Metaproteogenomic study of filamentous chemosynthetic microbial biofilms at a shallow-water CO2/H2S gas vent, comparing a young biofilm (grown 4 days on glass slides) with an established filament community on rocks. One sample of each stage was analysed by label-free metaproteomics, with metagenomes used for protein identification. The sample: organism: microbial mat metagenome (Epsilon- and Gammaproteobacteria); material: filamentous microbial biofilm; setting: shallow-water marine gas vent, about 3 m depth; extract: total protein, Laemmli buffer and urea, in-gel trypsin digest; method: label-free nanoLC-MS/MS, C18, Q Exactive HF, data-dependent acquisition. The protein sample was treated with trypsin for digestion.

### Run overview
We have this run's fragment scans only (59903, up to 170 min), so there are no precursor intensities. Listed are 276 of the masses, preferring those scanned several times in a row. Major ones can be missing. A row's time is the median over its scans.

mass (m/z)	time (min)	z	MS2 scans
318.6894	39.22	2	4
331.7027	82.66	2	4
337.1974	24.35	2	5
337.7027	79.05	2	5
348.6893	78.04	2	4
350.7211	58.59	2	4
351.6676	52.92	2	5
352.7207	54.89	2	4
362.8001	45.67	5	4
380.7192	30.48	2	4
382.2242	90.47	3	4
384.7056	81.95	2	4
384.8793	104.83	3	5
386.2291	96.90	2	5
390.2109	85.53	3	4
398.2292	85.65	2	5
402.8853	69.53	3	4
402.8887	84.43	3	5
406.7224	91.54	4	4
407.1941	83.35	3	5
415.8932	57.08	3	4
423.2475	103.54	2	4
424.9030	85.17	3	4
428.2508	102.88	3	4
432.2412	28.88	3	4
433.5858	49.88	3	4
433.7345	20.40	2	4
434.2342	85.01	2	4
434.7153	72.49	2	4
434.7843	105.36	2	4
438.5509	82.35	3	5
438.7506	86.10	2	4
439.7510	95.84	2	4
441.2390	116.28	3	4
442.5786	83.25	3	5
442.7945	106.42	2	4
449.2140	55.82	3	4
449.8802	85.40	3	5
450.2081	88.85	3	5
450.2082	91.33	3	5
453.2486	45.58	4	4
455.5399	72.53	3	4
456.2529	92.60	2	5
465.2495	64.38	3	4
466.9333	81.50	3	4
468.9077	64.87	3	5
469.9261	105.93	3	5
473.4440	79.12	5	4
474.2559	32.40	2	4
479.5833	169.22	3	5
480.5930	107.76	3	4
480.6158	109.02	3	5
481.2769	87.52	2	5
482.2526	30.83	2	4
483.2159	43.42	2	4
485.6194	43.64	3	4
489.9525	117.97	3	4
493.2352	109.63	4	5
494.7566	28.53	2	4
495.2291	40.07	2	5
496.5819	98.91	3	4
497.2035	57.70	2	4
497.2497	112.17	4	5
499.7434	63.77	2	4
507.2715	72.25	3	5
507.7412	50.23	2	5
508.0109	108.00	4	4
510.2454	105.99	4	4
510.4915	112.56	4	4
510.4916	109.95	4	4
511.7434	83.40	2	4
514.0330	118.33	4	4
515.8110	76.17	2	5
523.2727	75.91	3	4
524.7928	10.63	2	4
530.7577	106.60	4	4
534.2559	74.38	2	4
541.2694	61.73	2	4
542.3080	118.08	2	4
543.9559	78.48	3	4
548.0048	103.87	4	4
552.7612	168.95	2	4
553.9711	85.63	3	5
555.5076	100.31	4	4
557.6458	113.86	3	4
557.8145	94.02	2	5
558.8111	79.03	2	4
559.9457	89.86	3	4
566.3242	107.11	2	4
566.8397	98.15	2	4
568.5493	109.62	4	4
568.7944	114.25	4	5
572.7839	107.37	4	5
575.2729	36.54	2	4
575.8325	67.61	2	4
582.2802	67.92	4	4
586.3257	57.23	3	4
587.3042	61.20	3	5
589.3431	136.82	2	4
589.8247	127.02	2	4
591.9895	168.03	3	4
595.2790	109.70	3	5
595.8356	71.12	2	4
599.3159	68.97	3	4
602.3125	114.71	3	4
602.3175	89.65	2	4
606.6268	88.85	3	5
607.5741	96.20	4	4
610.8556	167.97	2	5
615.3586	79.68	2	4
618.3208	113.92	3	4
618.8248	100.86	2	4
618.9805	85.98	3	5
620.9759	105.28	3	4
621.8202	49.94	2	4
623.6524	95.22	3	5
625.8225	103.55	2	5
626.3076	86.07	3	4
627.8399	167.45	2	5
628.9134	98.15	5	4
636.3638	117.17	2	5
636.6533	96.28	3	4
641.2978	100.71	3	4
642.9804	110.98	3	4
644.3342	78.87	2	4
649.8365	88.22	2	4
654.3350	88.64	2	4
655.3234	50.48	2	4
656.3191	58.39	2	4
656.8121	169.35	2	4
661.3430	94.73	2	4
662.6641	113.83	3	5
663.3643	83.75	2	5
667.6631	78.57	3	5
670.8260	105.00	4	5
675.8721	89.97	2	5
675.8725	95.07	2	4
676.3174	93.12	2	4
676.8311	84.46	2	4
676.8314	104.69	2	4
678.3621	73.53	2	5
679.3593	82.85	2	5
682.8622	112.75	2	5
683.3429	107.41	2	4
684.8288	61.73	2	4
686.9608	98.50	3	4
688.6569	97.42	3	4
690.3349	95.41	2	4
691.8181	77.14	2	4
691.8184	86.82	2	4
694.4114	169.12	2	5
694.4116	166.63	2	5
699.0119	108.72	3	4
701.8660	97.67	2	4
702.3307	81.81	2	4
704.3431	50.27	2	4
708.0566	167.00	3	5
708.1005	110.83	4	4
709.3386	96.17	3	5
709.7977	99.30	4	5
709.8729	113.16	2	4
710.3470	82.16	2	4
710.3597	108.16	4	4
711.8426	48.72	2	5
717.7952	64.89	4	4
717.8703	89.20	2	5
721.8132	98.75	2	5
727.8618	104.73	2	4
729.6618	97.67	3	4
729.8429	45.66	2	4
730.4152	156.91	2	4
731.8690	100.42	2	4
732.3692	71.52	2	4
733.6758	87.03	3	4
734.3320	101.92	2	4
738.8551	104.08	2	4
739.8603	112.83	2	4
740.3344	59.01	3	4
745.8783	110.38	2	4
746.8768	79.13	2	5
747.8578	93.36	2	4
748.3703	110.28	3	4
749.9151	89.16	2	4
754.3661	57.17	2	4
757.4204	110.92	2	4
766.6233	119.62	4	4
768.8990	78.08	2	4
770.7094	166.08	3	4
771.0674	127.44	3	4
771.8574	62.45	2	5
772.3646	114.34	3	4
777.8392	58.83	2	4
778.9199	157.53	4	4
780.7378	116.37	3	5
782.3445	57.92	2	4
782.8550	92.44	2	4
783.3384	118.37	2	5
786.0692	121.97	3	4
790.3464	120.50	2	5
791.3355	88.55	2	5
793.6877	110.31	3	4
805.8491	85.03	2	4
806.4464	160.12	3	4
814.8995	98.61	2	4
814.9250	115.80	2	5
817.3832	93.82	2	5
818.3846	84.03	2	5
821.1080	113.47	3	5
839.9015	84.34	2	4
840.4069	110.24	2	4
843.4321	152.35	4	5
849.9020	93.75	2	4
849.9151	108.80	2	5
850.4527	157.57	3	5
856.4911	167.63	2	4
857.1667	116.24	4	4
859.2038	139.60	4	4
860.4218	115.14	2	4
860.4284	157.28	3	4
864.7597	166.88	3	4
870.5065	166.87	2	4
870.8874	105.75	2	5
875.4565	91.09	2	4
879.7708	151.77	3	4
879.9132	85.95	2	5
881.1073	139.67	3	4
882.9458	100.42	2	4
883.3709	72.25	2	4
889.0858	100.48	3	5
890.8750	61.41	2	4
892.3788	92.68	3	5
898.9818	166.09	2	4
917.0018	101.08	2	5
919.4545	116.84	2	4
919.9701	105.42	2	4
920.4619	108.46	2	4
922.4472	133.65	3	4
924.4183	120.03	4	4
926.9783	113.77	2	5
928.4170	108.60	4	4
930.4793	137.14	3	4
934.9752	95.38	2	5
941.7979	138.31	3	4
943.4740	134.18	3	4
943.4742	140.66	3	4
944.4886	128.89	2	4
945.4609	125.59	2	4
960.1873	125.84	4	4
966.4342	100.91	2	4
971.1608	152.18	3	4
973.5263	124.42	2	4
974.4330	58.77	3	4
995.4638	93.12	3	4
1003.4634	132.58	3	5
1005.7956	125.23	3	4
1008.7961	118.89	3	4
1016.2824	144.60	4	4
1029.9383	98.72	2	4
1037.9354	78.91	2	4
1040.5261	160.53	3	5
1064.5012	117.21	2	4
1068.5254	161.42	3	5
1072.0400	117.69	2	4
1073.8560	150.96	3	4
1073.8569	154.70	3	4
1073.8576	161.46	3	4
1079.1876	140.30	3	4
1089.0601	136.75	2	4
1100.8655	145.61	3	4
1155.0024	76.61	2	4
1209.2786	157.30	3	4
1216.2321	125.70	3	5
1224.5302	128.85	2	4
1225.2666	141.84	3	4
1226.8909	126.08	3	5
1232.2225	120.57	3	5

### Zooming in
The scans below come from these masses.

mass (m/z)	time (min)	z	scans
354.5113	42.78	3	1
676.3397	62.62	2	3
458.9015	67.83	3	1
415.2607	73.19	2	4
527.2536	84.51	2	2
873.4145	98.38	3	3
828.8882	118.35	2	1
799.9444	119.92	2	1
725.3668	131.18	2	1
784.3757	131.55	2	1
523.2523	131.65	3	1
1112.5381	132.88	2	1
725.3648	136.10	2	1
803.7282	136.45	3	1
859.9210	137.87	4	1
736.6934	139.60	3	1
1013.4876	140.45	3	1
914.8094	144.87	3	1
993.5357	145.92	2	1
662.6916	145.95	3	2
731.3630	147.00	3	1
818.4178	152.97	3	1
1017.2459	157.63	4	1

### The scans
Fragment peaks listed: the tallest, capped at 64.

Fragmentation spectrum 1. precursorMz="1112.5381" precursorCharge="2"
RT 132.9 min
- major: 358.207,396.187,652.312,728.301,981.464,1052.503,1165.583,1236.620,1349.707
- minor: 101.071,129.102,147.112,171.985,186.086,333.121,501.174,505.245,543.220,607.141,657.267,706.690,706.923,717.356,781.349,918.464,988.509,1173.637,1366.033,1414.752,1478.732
Ranked matches:
1. EVQGM[Oxidation]NAELALASLEFM[Oxidation]PNK, probability 0.99
Marked peaks: 147.11 (y1), 358.21 (y3), 505.25 (y4), 652.31 (y5), 781.35 (y6), 981.46 (y8), 1052.50 (y9), 1165.58 (y10), 1236.62 (y11), 1349.71 (y12), 1478.73 (y13), 129.10 (y1-H2O), 717.36 (y6-CH4SO), 988.51 (y9-CH4SO), 1414.75 (y13-CH4SO), 396.19 (b4-H2O), 543.22 (b5-H2O), 657.27 (b6-H2O), 728.30 (b7-H2O), 186.09 (internal-QG), 333.12 (internal-QGM[Oxidation]), 101.07 (imm. Q)

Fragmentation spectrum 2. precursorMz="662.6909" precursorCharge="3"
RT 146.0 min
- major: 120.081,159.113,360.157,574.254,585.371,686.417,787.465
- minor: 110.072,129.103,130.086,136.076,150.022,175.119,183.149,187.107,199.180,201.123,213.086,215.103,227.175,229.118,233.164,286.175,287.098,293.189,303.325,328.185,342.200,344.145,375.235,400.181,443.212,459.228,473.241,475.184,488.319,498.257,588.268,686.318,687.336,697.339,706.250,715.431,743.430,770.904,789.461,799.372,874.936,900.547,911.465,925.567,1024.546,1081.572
Ranked matches:
1. VDIDMIIGNDITTPISIR, probability 0.99
Marked peaks: 175.12 (y1), 375.24 (y3), 488.32 (y4), 585.37 (y5), 293.19 (y5²⁺), 686.42 (y6), 787.47 (y7), 900.55 (y8), 215.10 (b2), 328.19 (b3), 443.21 (b4), 574.25 (b5), 687.34 (b6), 187.11 (a2), 199.18 (internal-II-CO), 201.12 (internal-IS), 227.18 (internal-II), 229.12 (internal-DI), 287.10 (internal-GND), 344.15 (internal-DID), 360.16 (internal-IDM), 400.18 (internal-IGND), 473.24 (internal-IDMI), 475.18 (internal-DIDM)

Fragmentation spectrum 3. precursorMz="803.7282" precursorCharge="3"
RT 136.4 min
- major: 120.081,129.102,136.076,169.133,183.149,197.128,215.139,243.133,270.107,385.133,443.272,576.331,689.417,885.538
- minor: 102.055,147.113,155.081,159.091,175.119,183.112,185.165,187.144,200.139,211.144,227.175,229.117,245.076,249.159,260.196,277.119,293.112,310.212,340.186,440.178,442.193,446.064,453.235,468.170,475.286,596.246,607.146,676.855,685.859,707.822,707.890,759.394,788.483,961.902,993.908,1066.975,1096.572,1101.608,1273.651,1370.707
Ranked matches:
1. ELLDEYEFPGDDTPIVTGSALK, probability 0.98
Marked peaks: 147.11 (y1), 260.20 (y2), 475.29 (y5), 576.33 (y6), 788.48 (y8), 885.54 (y9), 443.27 (y9²⁺), 1101.61 (y11), 1273.65 (y13), 1370.71 (y14), 685.86 (y14²⁺), 759.39 (y15²⁺), 243.13 (b2), 129.10 (y1-H2O), 676.86 (y14-H2O²⁺), 453.24 (b4-H2O), 102.06 (a1), 215.14 (a2), 155.08 (internal-PG), 183.15 (internal-PI-CO), 211.14 (internal-PI), 227.18 (internal-LL), 229.12 (internal-LD), 245.08 (internal-DE), 270.11 (internal-PGD), 277.12 (internal-EF), 293.11 (internal-EY), 310.21 (internal-PIV), 385.13 (internal-PGDD), 440.18 (internal-YEF), 120.08 (imm. F), 136.08 (imm. Y)

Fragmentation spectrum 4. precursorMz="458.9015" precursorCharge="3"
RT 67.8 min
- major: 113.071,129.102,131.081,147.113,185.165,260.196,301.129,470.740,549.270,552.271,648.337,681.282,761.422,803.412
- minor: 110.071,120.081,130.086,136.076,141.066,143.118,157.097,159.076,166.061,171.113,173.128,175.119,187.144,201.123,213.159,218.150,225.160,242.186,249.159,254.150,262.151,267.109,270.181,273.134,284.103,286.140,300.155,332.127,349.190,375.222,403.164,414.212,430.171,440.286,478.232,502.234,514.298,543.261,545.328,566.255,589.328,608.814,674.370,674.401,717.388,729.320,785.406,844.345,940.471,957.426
Ranked matches: unidentified

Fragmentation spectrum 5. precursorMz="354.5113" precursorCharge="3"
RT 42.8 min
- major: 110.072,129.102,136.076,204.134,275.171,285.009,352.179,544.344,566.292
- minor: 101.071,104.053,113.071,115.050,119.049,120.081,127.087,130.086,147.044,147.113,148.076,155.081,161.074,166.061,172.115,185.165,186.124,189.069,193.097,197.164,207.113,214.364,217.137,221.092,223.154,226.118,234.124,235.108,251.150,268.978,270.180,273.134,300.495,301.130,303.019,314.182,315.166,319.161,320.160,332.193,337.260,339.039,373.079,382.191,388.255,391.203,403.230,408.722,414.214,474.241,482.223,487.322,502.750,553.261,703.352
Ranked matches:
1. GGMLHYAQGK, probability 0.99
Marked peaks: 147.11 (y1), 204.13 (y2), 332.19 (y3), 403.23 (y4), 566.29 (y5), 703.35 (y6), 352.18 (y6²⁺), 408.72 (y7²⁺), 474.24 (y8²⁺), 502.75 (y9²⁺), 115.05 (b2), 129.10 (y1-H2O), 130.09 (y1-NH3), 186.12 (y2-H2O), 314.18 (y3-H2O), 315.17 (y3-NH3), 161.07 (internal-GM-CO), 189.07 (internal-GM), 207.11 (internal-YA-CO), 223.15 (internal-LH-CO), 235.11 (internal-YA), 251.15 (internal-LH), 273.13 (internal-HY-CO), 301.13 (internal-HY), 382.19 (internal-MLH), 414.21 (internal-LHY), 101.07 (imm. Q), 104.05 (imm. M), 110.07 (imm. H), 136.08 (imm. Y)

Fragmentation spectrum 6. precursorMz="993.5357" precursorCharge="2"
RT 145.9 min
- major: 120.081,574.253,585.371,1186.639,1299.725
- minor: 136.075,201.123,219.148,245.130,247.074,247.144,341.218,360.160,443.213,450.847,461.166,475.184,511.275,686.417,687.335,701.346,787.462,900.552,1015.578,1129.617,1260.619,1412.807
Same neutral mass as scan 2, at another charge and at about the same time. Recurring here: scan 2's b4, b5, b6, y5, y6, y7 and y8.
Ranked matches:
1. VDIDMIIGNDITTPISIR, probability 0.99
Marked peaks: 585.37 (y5), 686.42 (y6), 787.46 (y7), 900.55 (y8), 1015.58 (y9), 1129.62 (y10), 1186.64 (y11), 1299.73 (y12), 1412.81 (y13), 443.21 (b4), 574.25 (b5), 687.34 (b6), 201.12 (internal-IS), 245.13 (internal-MI), 247.07 (internal-DM), 360.16 (internal-IDM), 475.18 (internal-DIDM)

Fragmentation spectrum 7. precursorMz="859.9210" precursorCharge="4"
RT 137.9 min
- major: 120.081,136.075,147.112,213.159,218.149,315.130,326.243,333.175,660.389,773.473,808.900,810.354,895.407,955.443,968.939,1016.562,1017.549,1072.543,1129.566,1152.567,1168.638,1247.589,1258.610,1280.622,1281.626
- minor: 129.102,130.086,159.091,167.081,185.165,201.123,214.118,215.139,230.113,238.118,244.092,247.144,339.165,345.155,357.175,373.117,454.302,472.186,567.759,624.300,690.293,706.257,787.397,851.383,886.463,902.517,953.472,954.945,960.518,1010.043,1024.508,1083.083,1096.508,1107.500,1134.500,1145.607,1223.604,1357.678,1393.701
Ranked matches:
1. YPEGGHAVWHLPC[Carbamidomethyl]DVAFPSATQNELTLIDAK, probability 0.90
Marked peaks: 147.11 (y1), 218.15 (y2), 333.18 (y3), 660.39 (y6), 773.47 (y7), 902.52 (y8), 1016.56 (y9), 1134.50 (b10), 567.76 (b10²⁺), 1247.59 (b11), 624.30 (b11²⁺), 810.35 (b14²⁺), 895.41 (b16²⁺), 968.94 (b17²⁺), 1096.51 (b20²⁺), 129.10 (y1-H2O), 130.09 (y1-NH3), 201.12 (y2-NH3), 215.14 (internal-LT), 230.11 (internal-TQ), 244.09 (internal-NE), 339.17 (internal-NEL-H2O), 357.18 (internal-NEL), 373.12 (internal-PC[Carbamidomethyl]D), 472.19 (internal-PC[Carbamidomethyl]DV), 690.29 (internal-PC[Carbamidomethyl]DVAF), 120.08 (imm. F), 136.08 (imm. Y), 159.09 (imm. W)

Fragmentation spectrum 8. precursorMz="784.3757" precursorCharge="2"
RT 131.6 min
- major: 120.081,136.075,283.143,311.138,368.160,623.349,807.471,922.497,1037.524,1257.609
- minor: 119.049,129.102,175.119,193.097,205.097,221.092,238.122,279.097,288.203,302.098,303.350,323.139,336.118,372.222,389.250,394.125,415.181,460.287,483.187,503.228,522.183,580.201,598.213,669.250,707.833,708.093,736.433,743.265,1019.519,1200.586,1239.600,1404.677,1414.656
Ranked matches:
1. YFGYDDAIYATLR, probability 0.99
Marked peaks: 175.12 (y1), 288.20 (y2), 389.25 (y3), 460.29 (y4), 623.35 (y5), 736.43 (y6), 807.47 (y7), 922.50 (y8), 1037.52 (y9), 1200.59 (y10), 1257.61 (y11), 1404.68 (y12), 311.14 (b2), 368.16 (b3), 372.22 (y3-NH3), 1019.52 (y9-H2O), 1239.60 (y11-H2O), 743.27 (b6-H2O), 283.14 (a2), 193.10 (internal-GY-CO), 205.10 (internal-FG), 221.09 (internal-GY), 279.10 (internal-YD), 302.10 (internal-DDA), 336.12 (internal-GYD), 394.13 (internal-YDD), 415.18 (internal-DDAI), 483.19 (internal-FGYD), 120.08 (imm. F), 136.08 (imm. Y)

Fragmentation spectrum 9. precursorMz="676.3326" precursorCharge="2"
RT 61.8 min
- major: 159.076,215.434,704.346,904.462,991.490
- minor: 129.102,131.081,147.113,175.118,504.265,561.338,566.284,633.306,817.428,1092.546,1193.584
Ranked matches:
1. SATTSSIAEEVEK, probability 0.99
Marked peaks: 147.11 (y1), 504.27 (y4), 633.31 (y5), 704.35 (y6), 817.43 (y7), 904.46 (y8), 991.49 (y9), 1092.55 (y10), 1193.58 (y11), 159.08 (b2), 129.10 (y1-H2O), 131.08 (a2)

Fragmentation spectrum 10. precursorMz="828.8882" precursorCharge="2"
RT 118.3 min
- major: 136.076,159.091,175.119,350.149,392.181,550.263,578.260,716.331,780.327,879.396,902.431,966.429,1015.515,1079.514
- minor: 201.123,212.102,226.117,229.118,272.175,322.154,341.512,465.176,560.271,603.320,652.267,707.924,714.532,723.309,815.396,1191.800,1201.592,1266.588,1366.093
Ranked matches:
1. LDYWISVGAQM[Oxidation]SDR, probability 0.99
Marked peaks: 175.12 (y1), 652.27 (y5), 723.31 (y6), 780.33 (y7), 879.40 (y8), 966.43 (y9), 1079.51 (y10), 229.12 (b2), 392.18 (b3), 578.26 (b4), 716.33 (y7-CH4SO), 815.40 (y8-CH4SO), 902.43 (y9-CH4SO), 1015.52 (y10-CH4SO), 1201.59 (y11-CH4SO), 201.12 (a2), 550.26 (a4), 322.15 (internal-YW-CO), 350.15 (internal-YW), 465.18 (internal-DYW), 136.08 (imm. Y), 159.09 (imm. W)

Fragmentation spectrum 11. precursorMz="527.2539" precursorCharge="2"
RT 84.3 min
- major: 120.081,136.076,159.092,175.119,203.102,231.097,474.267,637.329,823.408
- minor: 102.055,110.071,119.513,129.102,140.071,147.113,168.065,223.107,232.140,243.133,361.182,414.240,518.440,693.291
Ranked matches:
1. TEWYLEGR, probability 0.99
Marked peaks: 175.12 (y1), 232.14 (y2), 361.18 (y3), 474.27 (y4), 637.33 (y5), 823.41 (y6), 231.10 (b2), 203.10 (a2), 243.13 (internal-LE), 102.06 (imm. E), 136.08 (imm. Y), 159.09 (imm. W)

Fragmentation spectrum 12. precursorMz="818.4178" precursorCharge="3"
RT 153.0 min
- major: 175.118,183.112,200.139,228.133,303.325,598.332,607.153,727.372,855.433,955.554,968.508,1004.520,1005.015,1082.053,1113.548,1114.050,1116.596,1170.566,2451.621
Ranked matches:
1. INAM[Oxidation]AIRPDMENLLQEFLYR, probability 0.85
Marked peaks: 175.12 (y1), 598.33 (y4), 727.37 (y5), 855.43 (y6), 968.51 (y7), 1004.52 (y16²⁺), 1113.55 (y18²⁺), 1170.57 (y19²⁺), 228.13 (b2), 200.14 (a2), 1005.02 (y16²⁺ iso1), 1114.05 (y18²⁺ iso1)

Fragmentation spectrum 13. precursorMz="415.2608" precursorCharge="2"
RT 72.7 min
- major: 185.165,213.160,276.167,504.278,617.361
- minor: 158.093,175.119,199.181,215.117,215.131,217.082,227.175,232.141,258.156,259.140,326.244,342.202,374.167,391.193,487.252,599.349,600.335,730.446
Ranked matches:
1. VILLDTR, probability 0.30
2. VLLLDTR, probability 0.30
3. VLLIDTR, probability 0.30
The I/L forms fit the peaks equally well.
Marked peaks (first sequence): 175.12 (y1), 276.17 (y2), 391.19 (y3), 504.28 (y4), 617.36 (y5), 730.45 (y6), 213.16 (b2), 326.24 (b3), 158.09 (y1-NH3), 258.16 (y2-H2O), 259.14 (y2-NH3), 374.17 (y3-NH3), 487.25 (y4-NH3), 599.35 (y5-H2O), 600.34 (y5-NH3), 185.17 (a2), 199.18 (internal-IL-CO), 217.08 (internal-DT), 227.18 (internal-IL), 342.20 (internal-LLD)

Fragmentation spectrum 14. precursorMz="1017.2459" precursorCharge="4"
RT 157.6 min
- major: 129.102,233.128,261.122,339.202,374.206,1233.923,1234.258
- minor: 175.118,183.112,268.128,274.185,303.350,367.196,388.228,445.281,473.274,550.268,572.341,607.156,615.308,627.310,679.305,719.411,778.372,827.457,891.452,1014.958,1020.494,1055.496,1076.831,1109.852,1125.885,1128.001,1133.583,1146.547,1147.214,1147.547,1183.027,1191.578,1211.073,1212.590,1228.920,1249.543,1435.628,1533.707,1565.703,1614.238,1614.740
Ranked matches:
1. [Gln->pyro-Glu]-QVGVPYIVVFLNKEDQLDDEDKEEM[Oxidation]LELVEM[Oxidation]EVR, probability 0.90
Marked peaks: 175.12 (y1), 274.19 (y2), 550.27 (y4), 679.31 (y5), 778.37 (y6), 891.45 (y7), 1020.49 (y8), 1133.58 (y9), 1614.24 (y26²⁺), 1147.21 (y28³⁺), 1233.92 (y30³⁺), 268.13 (b3), 367.20 (b4), 627.31 (b6), 615.31 (y5-CH4SO), 827.46 (y7-CH4SO), 1183.03 (y19-NH3²⁺), 1191.58 (b21-H2O²⁺), 183.11 (a2), 339.20 (a4), 374.21 (internal-PYI), 473.27 (internal-VPYI), 572.34 (internal-PYIVV), 719.41 (internal-PYIVVF), 1147.55 (y28³⁺ iso1), 1234.26 (y30³⁺ iso1), 1614.74 (y26²⁺ iso1)

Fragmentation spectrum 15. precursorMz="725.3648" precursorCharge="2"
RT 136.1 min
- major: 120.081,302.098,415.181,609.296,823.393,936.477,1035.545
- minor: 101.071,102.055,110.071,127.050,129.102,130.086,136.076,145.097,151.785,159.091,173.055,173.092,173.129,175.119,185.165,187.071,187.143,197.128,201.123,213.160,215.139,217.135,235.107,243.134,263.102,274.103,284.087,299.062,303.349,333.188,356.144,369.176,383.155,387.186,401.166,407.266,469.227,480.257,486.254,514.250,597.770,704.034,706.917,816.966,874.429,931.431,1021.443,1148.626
Ranked matches:
1. N[Deamidated]GEIVIVDEFTGR, probability 0.98
Marked peaks: 175.12 (y1), 333.19 (y3), 480.26 (y4), 609.30 (y5), 823.39 (y7), 936.48 (y8), 1035.55 (y9), 1148.63 (y10), 173.06 (b2), 302.10 (b3), 415.18 (b4), 514.25 (b5), 284.09 (b3-H2O), 274.10 (a3), 387.19 (a4), 486.25 (a5), 185.17 (internal-IV-CO), 187.07 (internal-GE), 213.16 (internal-IV), 215.14 (internal-EI-CO), 243.13 (internal-EI), 102.06 (imm. E), 120.08 (imm. F)

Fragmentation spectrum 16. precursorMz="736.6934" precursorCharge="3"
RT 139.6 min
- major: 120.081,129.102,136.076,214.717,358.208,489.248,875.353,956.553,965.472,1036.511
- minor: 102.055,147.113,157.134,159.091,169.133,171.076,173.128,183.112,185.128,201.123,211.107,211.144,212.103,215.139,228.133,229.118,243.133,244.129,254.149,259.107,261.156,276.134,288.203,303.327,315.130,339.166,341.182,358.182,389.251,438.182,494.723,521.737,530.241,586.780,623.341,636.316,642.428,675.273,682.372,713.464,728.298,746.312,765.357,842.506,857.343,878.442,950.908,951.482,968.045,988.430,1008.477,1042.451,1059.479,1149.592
Relative to scan 1, this peptide measures about 16.00 Da lighter. The peaks in common include scan 1's y1 and y3. Moved by the same mass: scan 1's y4 to 489.25, y5 to 636.32, y6 to 765.36, y8 to 965.47, y9 to 1036.51.
Ranked matches:
1. EVQGM[Oxidation]NAELALASLEFMPNK, probability 0.99
Marked peaks: 147.11 (y1), 261.16 (y2), 358.21 (y3), 489.25 (y4), 636.32 (y5), 765.36 (y6), 878.44 (y7), 965.47 (y8), 1036.51 (y9), 1149.59 (y10), 229.12 (b2), 675.27 (b6), 746.31 (b7), 875.35 (b8), 988.43 (b9), 1059.48 (b10), 129.10 (y1-H2O), 244.13 (y2-NH3), 341.18 (y3-NH3), 211.11 (b2-H2O), 339.17 (b3-H2O), 728.30 (b7-H2O), 857.34 (b8-H2O), 1042.45 (b10-NH3), 102.06 (a1), 201.12 (a2), 157.13 (internal-LA-CO), 185.13 (internal-LA), 212.10 (internal-PN), 215.14 (internal-EL-CO), 228.13 (internal-VQ), 243.13 (internal-EL), 315.13 (internal-NAE), 120.08 (imm. F)

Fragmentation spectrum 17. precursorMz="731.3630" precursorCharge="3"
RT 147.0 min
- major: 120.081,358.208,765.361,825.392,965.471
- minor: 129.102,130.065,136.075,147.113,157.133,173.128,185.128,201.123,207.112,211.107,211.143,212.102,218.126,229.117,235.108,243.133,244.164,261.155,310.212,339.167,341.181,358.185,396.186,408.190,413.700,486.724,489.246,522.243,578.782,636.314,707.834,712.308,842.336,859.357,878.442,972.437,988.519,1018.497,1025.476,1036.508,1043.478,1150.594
Compared with scan 16, this peptide measures about 15.99 Da lighter. The peaks in common include that scan's y2, y3, y4, y5, y6, y7, y8 and y9. Shifted by that mass: that scan's b8 to 859.36, b9 to 972.44, b10 to 1043.48.
Ranked matches:
1. EVQGMNAELALASLEFMPNK, probability 0.99
Marked peaks: 147.11 (y1), 261.16 (y2), 358.21 (y3), 489.25 (y4), 636.31 (y5), 765.36 (y6), 878.44 (y7), 965.47 (y8), 1036.51 (y9), 229.12 (b2), 859.36 (b8), 972.44 (b9), 1043.48 (b10), 129.10 (y1-H2O), 341.18 (y3-NH3), 1018.50 (y9-H2O), 211.11 (b2-H2O), 339.17 (b3-H2O), 396.19 (b4-H2O), 712.31 (b7-H2O), 842.34 (b8-NH3), 1025.48 (b10-H2O), 201.12 (a2), 157.13 (internal-LA-CO), 185.13 (internal-LA), 212.10 (internal-PN), 243.13 (internal-EL), 120.08 (imm. F)

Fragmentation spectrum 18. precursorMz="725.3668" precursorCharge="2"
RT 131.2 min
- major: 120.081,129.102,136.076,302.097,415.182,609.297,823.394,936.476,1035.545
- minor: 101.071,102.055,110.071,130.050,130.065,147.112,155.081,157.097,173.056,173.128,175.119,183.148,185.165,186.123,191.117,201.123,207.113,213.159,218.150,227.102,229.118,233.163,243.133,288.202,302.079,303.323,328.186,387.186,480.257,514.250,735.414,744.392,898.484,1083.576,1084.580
The same precursor as scan 15, but 5 min earlier. Shared peaks include that scan's b4, b5, y1, y4, y5, y7, y8 and y9.
Ranked matches:
1. N[Deamidated]GEIVIVDEFTGR, probability 0.98
Marked peaks: 175.12 (y1), 480.26 (y4), 609.30 (y5), 823.39 (y7), 936.48 (y8), 1035.55 (y9), 173.06 (b2), 302.10 (b3), 415.18 (b4), 514.25 (b5), 387.19 (a4), 185.17 (internal-IV-CO), 213.16 (internal-IV), 243.13 (internal-EI), 328.19 (internal-IVD), 102.06 (imm. E), 120.08 (imm. F)

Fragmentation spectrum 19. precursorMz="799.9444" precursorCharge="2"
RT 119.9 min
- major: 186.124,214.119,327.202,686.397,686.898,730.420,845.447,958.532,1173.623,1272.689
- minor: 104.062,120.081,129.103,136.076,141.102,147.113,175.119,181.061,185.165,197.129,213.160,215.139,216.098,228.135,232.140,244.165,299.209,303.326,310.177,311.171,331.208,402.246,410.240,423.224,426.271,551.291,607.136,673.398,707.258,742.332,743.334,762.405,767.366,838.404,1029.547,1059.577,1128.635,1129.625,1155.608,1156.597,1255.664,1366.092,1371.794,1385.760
Ranked matches:
1. NVLVNTLN[Deamidated]GSALAVGR, probability 0.99
Marked peaks: 175.12 (y1), 232.14 (y2), 331.21 (y3), 402.25 (y4), 673.40 (y7), 730.42 (y8), 845.45 (y9), 423.22 (y9²⁺), 958.53 (y10), 1059.58 (y11), 1173.62 (y12), 1272.69 (y13), 214.12 (b2), 327.20 (b3), 426.27 (b4), 1155.61 (y12-H2O), 1156.60 (y12-NH3), 1255.66 (y13-NH3), 310.18 (b3-NH3), 186.12 (a2), 299.21 (a3), 185.17 (internal-VL-CO), 197.13 (internal-TL-H2O), 213.16 (internal-VL), 215.14 (internal-TL), 216.10 (internal-NT), 228.14 (internal-AVG)

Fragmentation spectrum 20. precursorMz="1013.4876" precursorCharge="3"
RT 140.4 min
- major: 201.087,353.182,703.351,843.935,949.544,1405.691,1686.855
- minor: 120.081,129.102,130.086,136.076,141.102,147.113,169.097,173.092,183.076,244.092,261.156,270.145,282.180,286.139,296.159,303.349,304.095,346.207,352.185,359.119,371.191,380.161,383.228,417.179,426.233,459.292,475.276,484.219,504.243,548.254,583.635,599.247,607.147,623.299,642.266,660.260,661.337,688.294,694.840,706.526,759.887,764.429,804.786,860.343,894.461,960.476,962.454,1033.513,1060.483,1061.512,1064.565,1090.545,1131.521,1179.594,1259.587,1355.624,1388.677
Ranked matches:
1. EALGMDAGDIFMTPALPEDN[Deamidated]GKGFTLAQK, probability 0.99
Marked peaks: 147.11 (y1), 346.21 (y3), 459.29 (y4), 764.43 (y7), 949.54 (y9), 475.28 (y9²⁺), 1064.57 (y10), 1179.59 (y11), 1405.69 (y13), 703.35 (y13²⁺), 759.89 (y14²⁺), 1686.86 (y16), 843.94 (y16²⁺), 894.46 (y17²⁺), 1033.51 (y19²⁺), 201.09 (b2), 371.19 (b4), 688.29 (b7), 860.34 (b9), 129.10 (y1-H2O), 130.09 (y1-NH3), 1388.68 (y13-NH3), 694.84 (y13-NH3²⁺), 183.08 (b2-H2O), 296.16 (b3-H2O), 353.18 (b4-H2O), 484.22 (b5-H2O), 599.25 (b6-H2O), 173.09 (a2), 141.10 (internal-PA-CO), 169.10 (internal-PA), 244.09 (internal-DAG), 270.15 (internal-TPA), 282.18 (internal-PAL), 286.14 (internal-GDI), 304.10 (internal-GMD), 359.12 (internal-DAGD), 380.16 (internal-FMT), 383.23 (internal-TPAL), 417.18 (internal-LGMD), 623.30 (internal-PALPED), 642.27 (internal-PEDN[Deamidated]GK), 120.08 (imm. F)

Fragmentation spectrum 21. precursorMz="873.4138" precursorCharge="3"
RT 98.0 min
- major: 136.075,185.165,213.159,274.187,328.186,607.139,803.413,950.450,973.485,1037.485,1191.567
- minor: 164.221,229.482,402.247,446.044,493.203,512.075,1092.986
Ranked matches:
1. VLDAAGDKYSGNINYSM[Oxidation]GGT[Formyl]WQVK, probability 0.35
Marked peaks: 803.41 (y7), 950.45 (y8), 1037.49 (y9), 213.16 (b2), 328.19 (b3), 1191.57 (b12), 973.49 (y9-CH4SO), 185.17 (a2), 136.08 (imm. Y)

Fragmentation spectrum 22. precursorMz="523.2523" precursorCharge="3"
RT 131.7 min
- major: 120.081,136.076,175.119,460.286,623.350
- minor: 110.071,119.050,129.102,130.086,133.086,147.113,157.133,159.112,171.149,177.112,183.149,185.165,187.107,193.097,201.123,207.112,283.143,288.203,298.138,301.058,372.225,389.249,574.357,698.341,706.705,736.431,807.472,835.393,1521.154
The same neutral mass as scan 8, at another charge and at about the same time. Shared peaks include that scan's y1, y2, y3, y4, y5, y6 and y7.
Ranked matches:
1. YFGYDDAIYATLR, probability 0.99
Marked peaks: 175.12 (y1), 288.20 (y2), 389.25 (y3), 460.29 (y4), 623.35 (y5), 736.43 (y6), 807.47 (y7), 372.23 (y3-NH3), 283.14 (a2), 120.08 (imm. F), 136.08 (imm. Y)

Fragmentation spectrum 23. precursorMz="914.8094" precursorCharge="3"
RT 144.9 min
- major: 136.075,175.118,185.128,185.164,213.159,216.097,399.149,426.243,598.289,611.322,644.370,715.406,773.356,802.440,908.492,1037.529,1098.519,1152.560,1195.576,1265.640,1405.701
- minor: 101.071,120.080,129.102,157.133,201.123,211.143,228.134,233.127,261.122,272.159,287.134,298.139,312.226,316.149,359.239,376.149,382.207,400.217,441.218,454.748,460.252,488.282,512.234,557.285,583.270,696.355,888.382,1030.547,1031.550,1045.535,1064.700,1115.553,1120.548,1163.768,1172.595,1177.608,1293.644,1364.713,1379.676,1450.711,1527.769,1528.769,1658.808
Ranked matches:
1. IASQIGSGLTGVMYVLDEPSIGLHER, probability 0.99
Marked peaks: 175.12 (y1), 441.22 (y3), 611.32 (y5), 908.49 (y8), 454.75 (y8²⁺), 1037.53 (y9), 1152.56 (y10), 1265.64 (y11), 1364.71 (y12), 1527.77 (y13), 1658.81 (y14), 1115.55 (y21²⁺), 185.13 (b2), 272.16 (b3), 400.22 (b4), 287.13 (y2-NH3), 382.21 (b4-H2O), 157.13 (a2), 185.16 (internal-VL-CO), 201.12 (internal-SI), 213.16 (internal-VL), 216.10 (internal-SQ), 101.07 (imm. Q), 136.08 (imm. Y), 1528.77 (y13 iso1)

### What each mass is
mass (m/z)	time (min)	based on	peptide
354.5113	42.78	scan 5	GGMLHYAQGK
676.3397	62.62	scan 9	SATTSSIAEEVEK
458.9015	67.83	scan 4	unknown
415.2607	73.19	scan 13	VILLDTR (I or L uncertain)
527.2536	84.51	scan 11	TEWYLEGR
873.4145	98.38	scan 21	VLDAAGDKYSGNINYSM[Oxidation]GGT[Formyl]WQVK (only a guess)
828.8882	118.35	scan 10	LDYWISVGAQM[Oxidation]SDR
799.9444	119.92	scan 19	NVLVNTLN[Deamidated]GSALAVGR
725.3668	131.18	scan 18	N[Deamidated]GEIVIVDEFTGR
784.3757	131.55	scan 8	YFGYDDAIYATLR
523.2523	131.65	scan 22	YFGYDDAIYATLR
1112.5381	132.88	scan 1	EVQGM[Oxidation]NAELALASLEFM[Oxidation]PNK
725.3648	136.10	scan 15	N[Deamidated]GEIVIVDEFTGR
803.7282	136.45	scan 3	ELLDEYEFPGDDTPIVTGSALK
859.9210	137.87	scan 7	YPEGGHAVWHLPC[Carbamidomethyl]DVAFPSATQNELTLIDAK
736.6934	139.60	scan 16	EVQGM[Oxidation]NAELALASLEFMPNK
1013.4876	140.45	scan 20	EALGMDAGDIFMTPALPEDN[Deamidated]GKGFTLAQK
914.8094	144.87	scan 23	IASQIGSGLTGVMYVLDEPSIGLHER
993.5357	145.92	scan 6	VDIDMIIGNDITTPISIR
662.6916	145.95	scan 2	VDIDMIIGNDITTPISIR
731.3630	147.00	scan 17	EVQGMNAELALASLEFMPNK
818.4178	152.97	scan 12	INAM[Oxidation]AIRPDMENLLQEFLYR
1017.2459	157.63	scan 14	[Gln->pyro-Glu]-QVGVPYIVVFLNKEDQLDDEDKEEM[Oxidation]LELVEM[Oxidation]EVR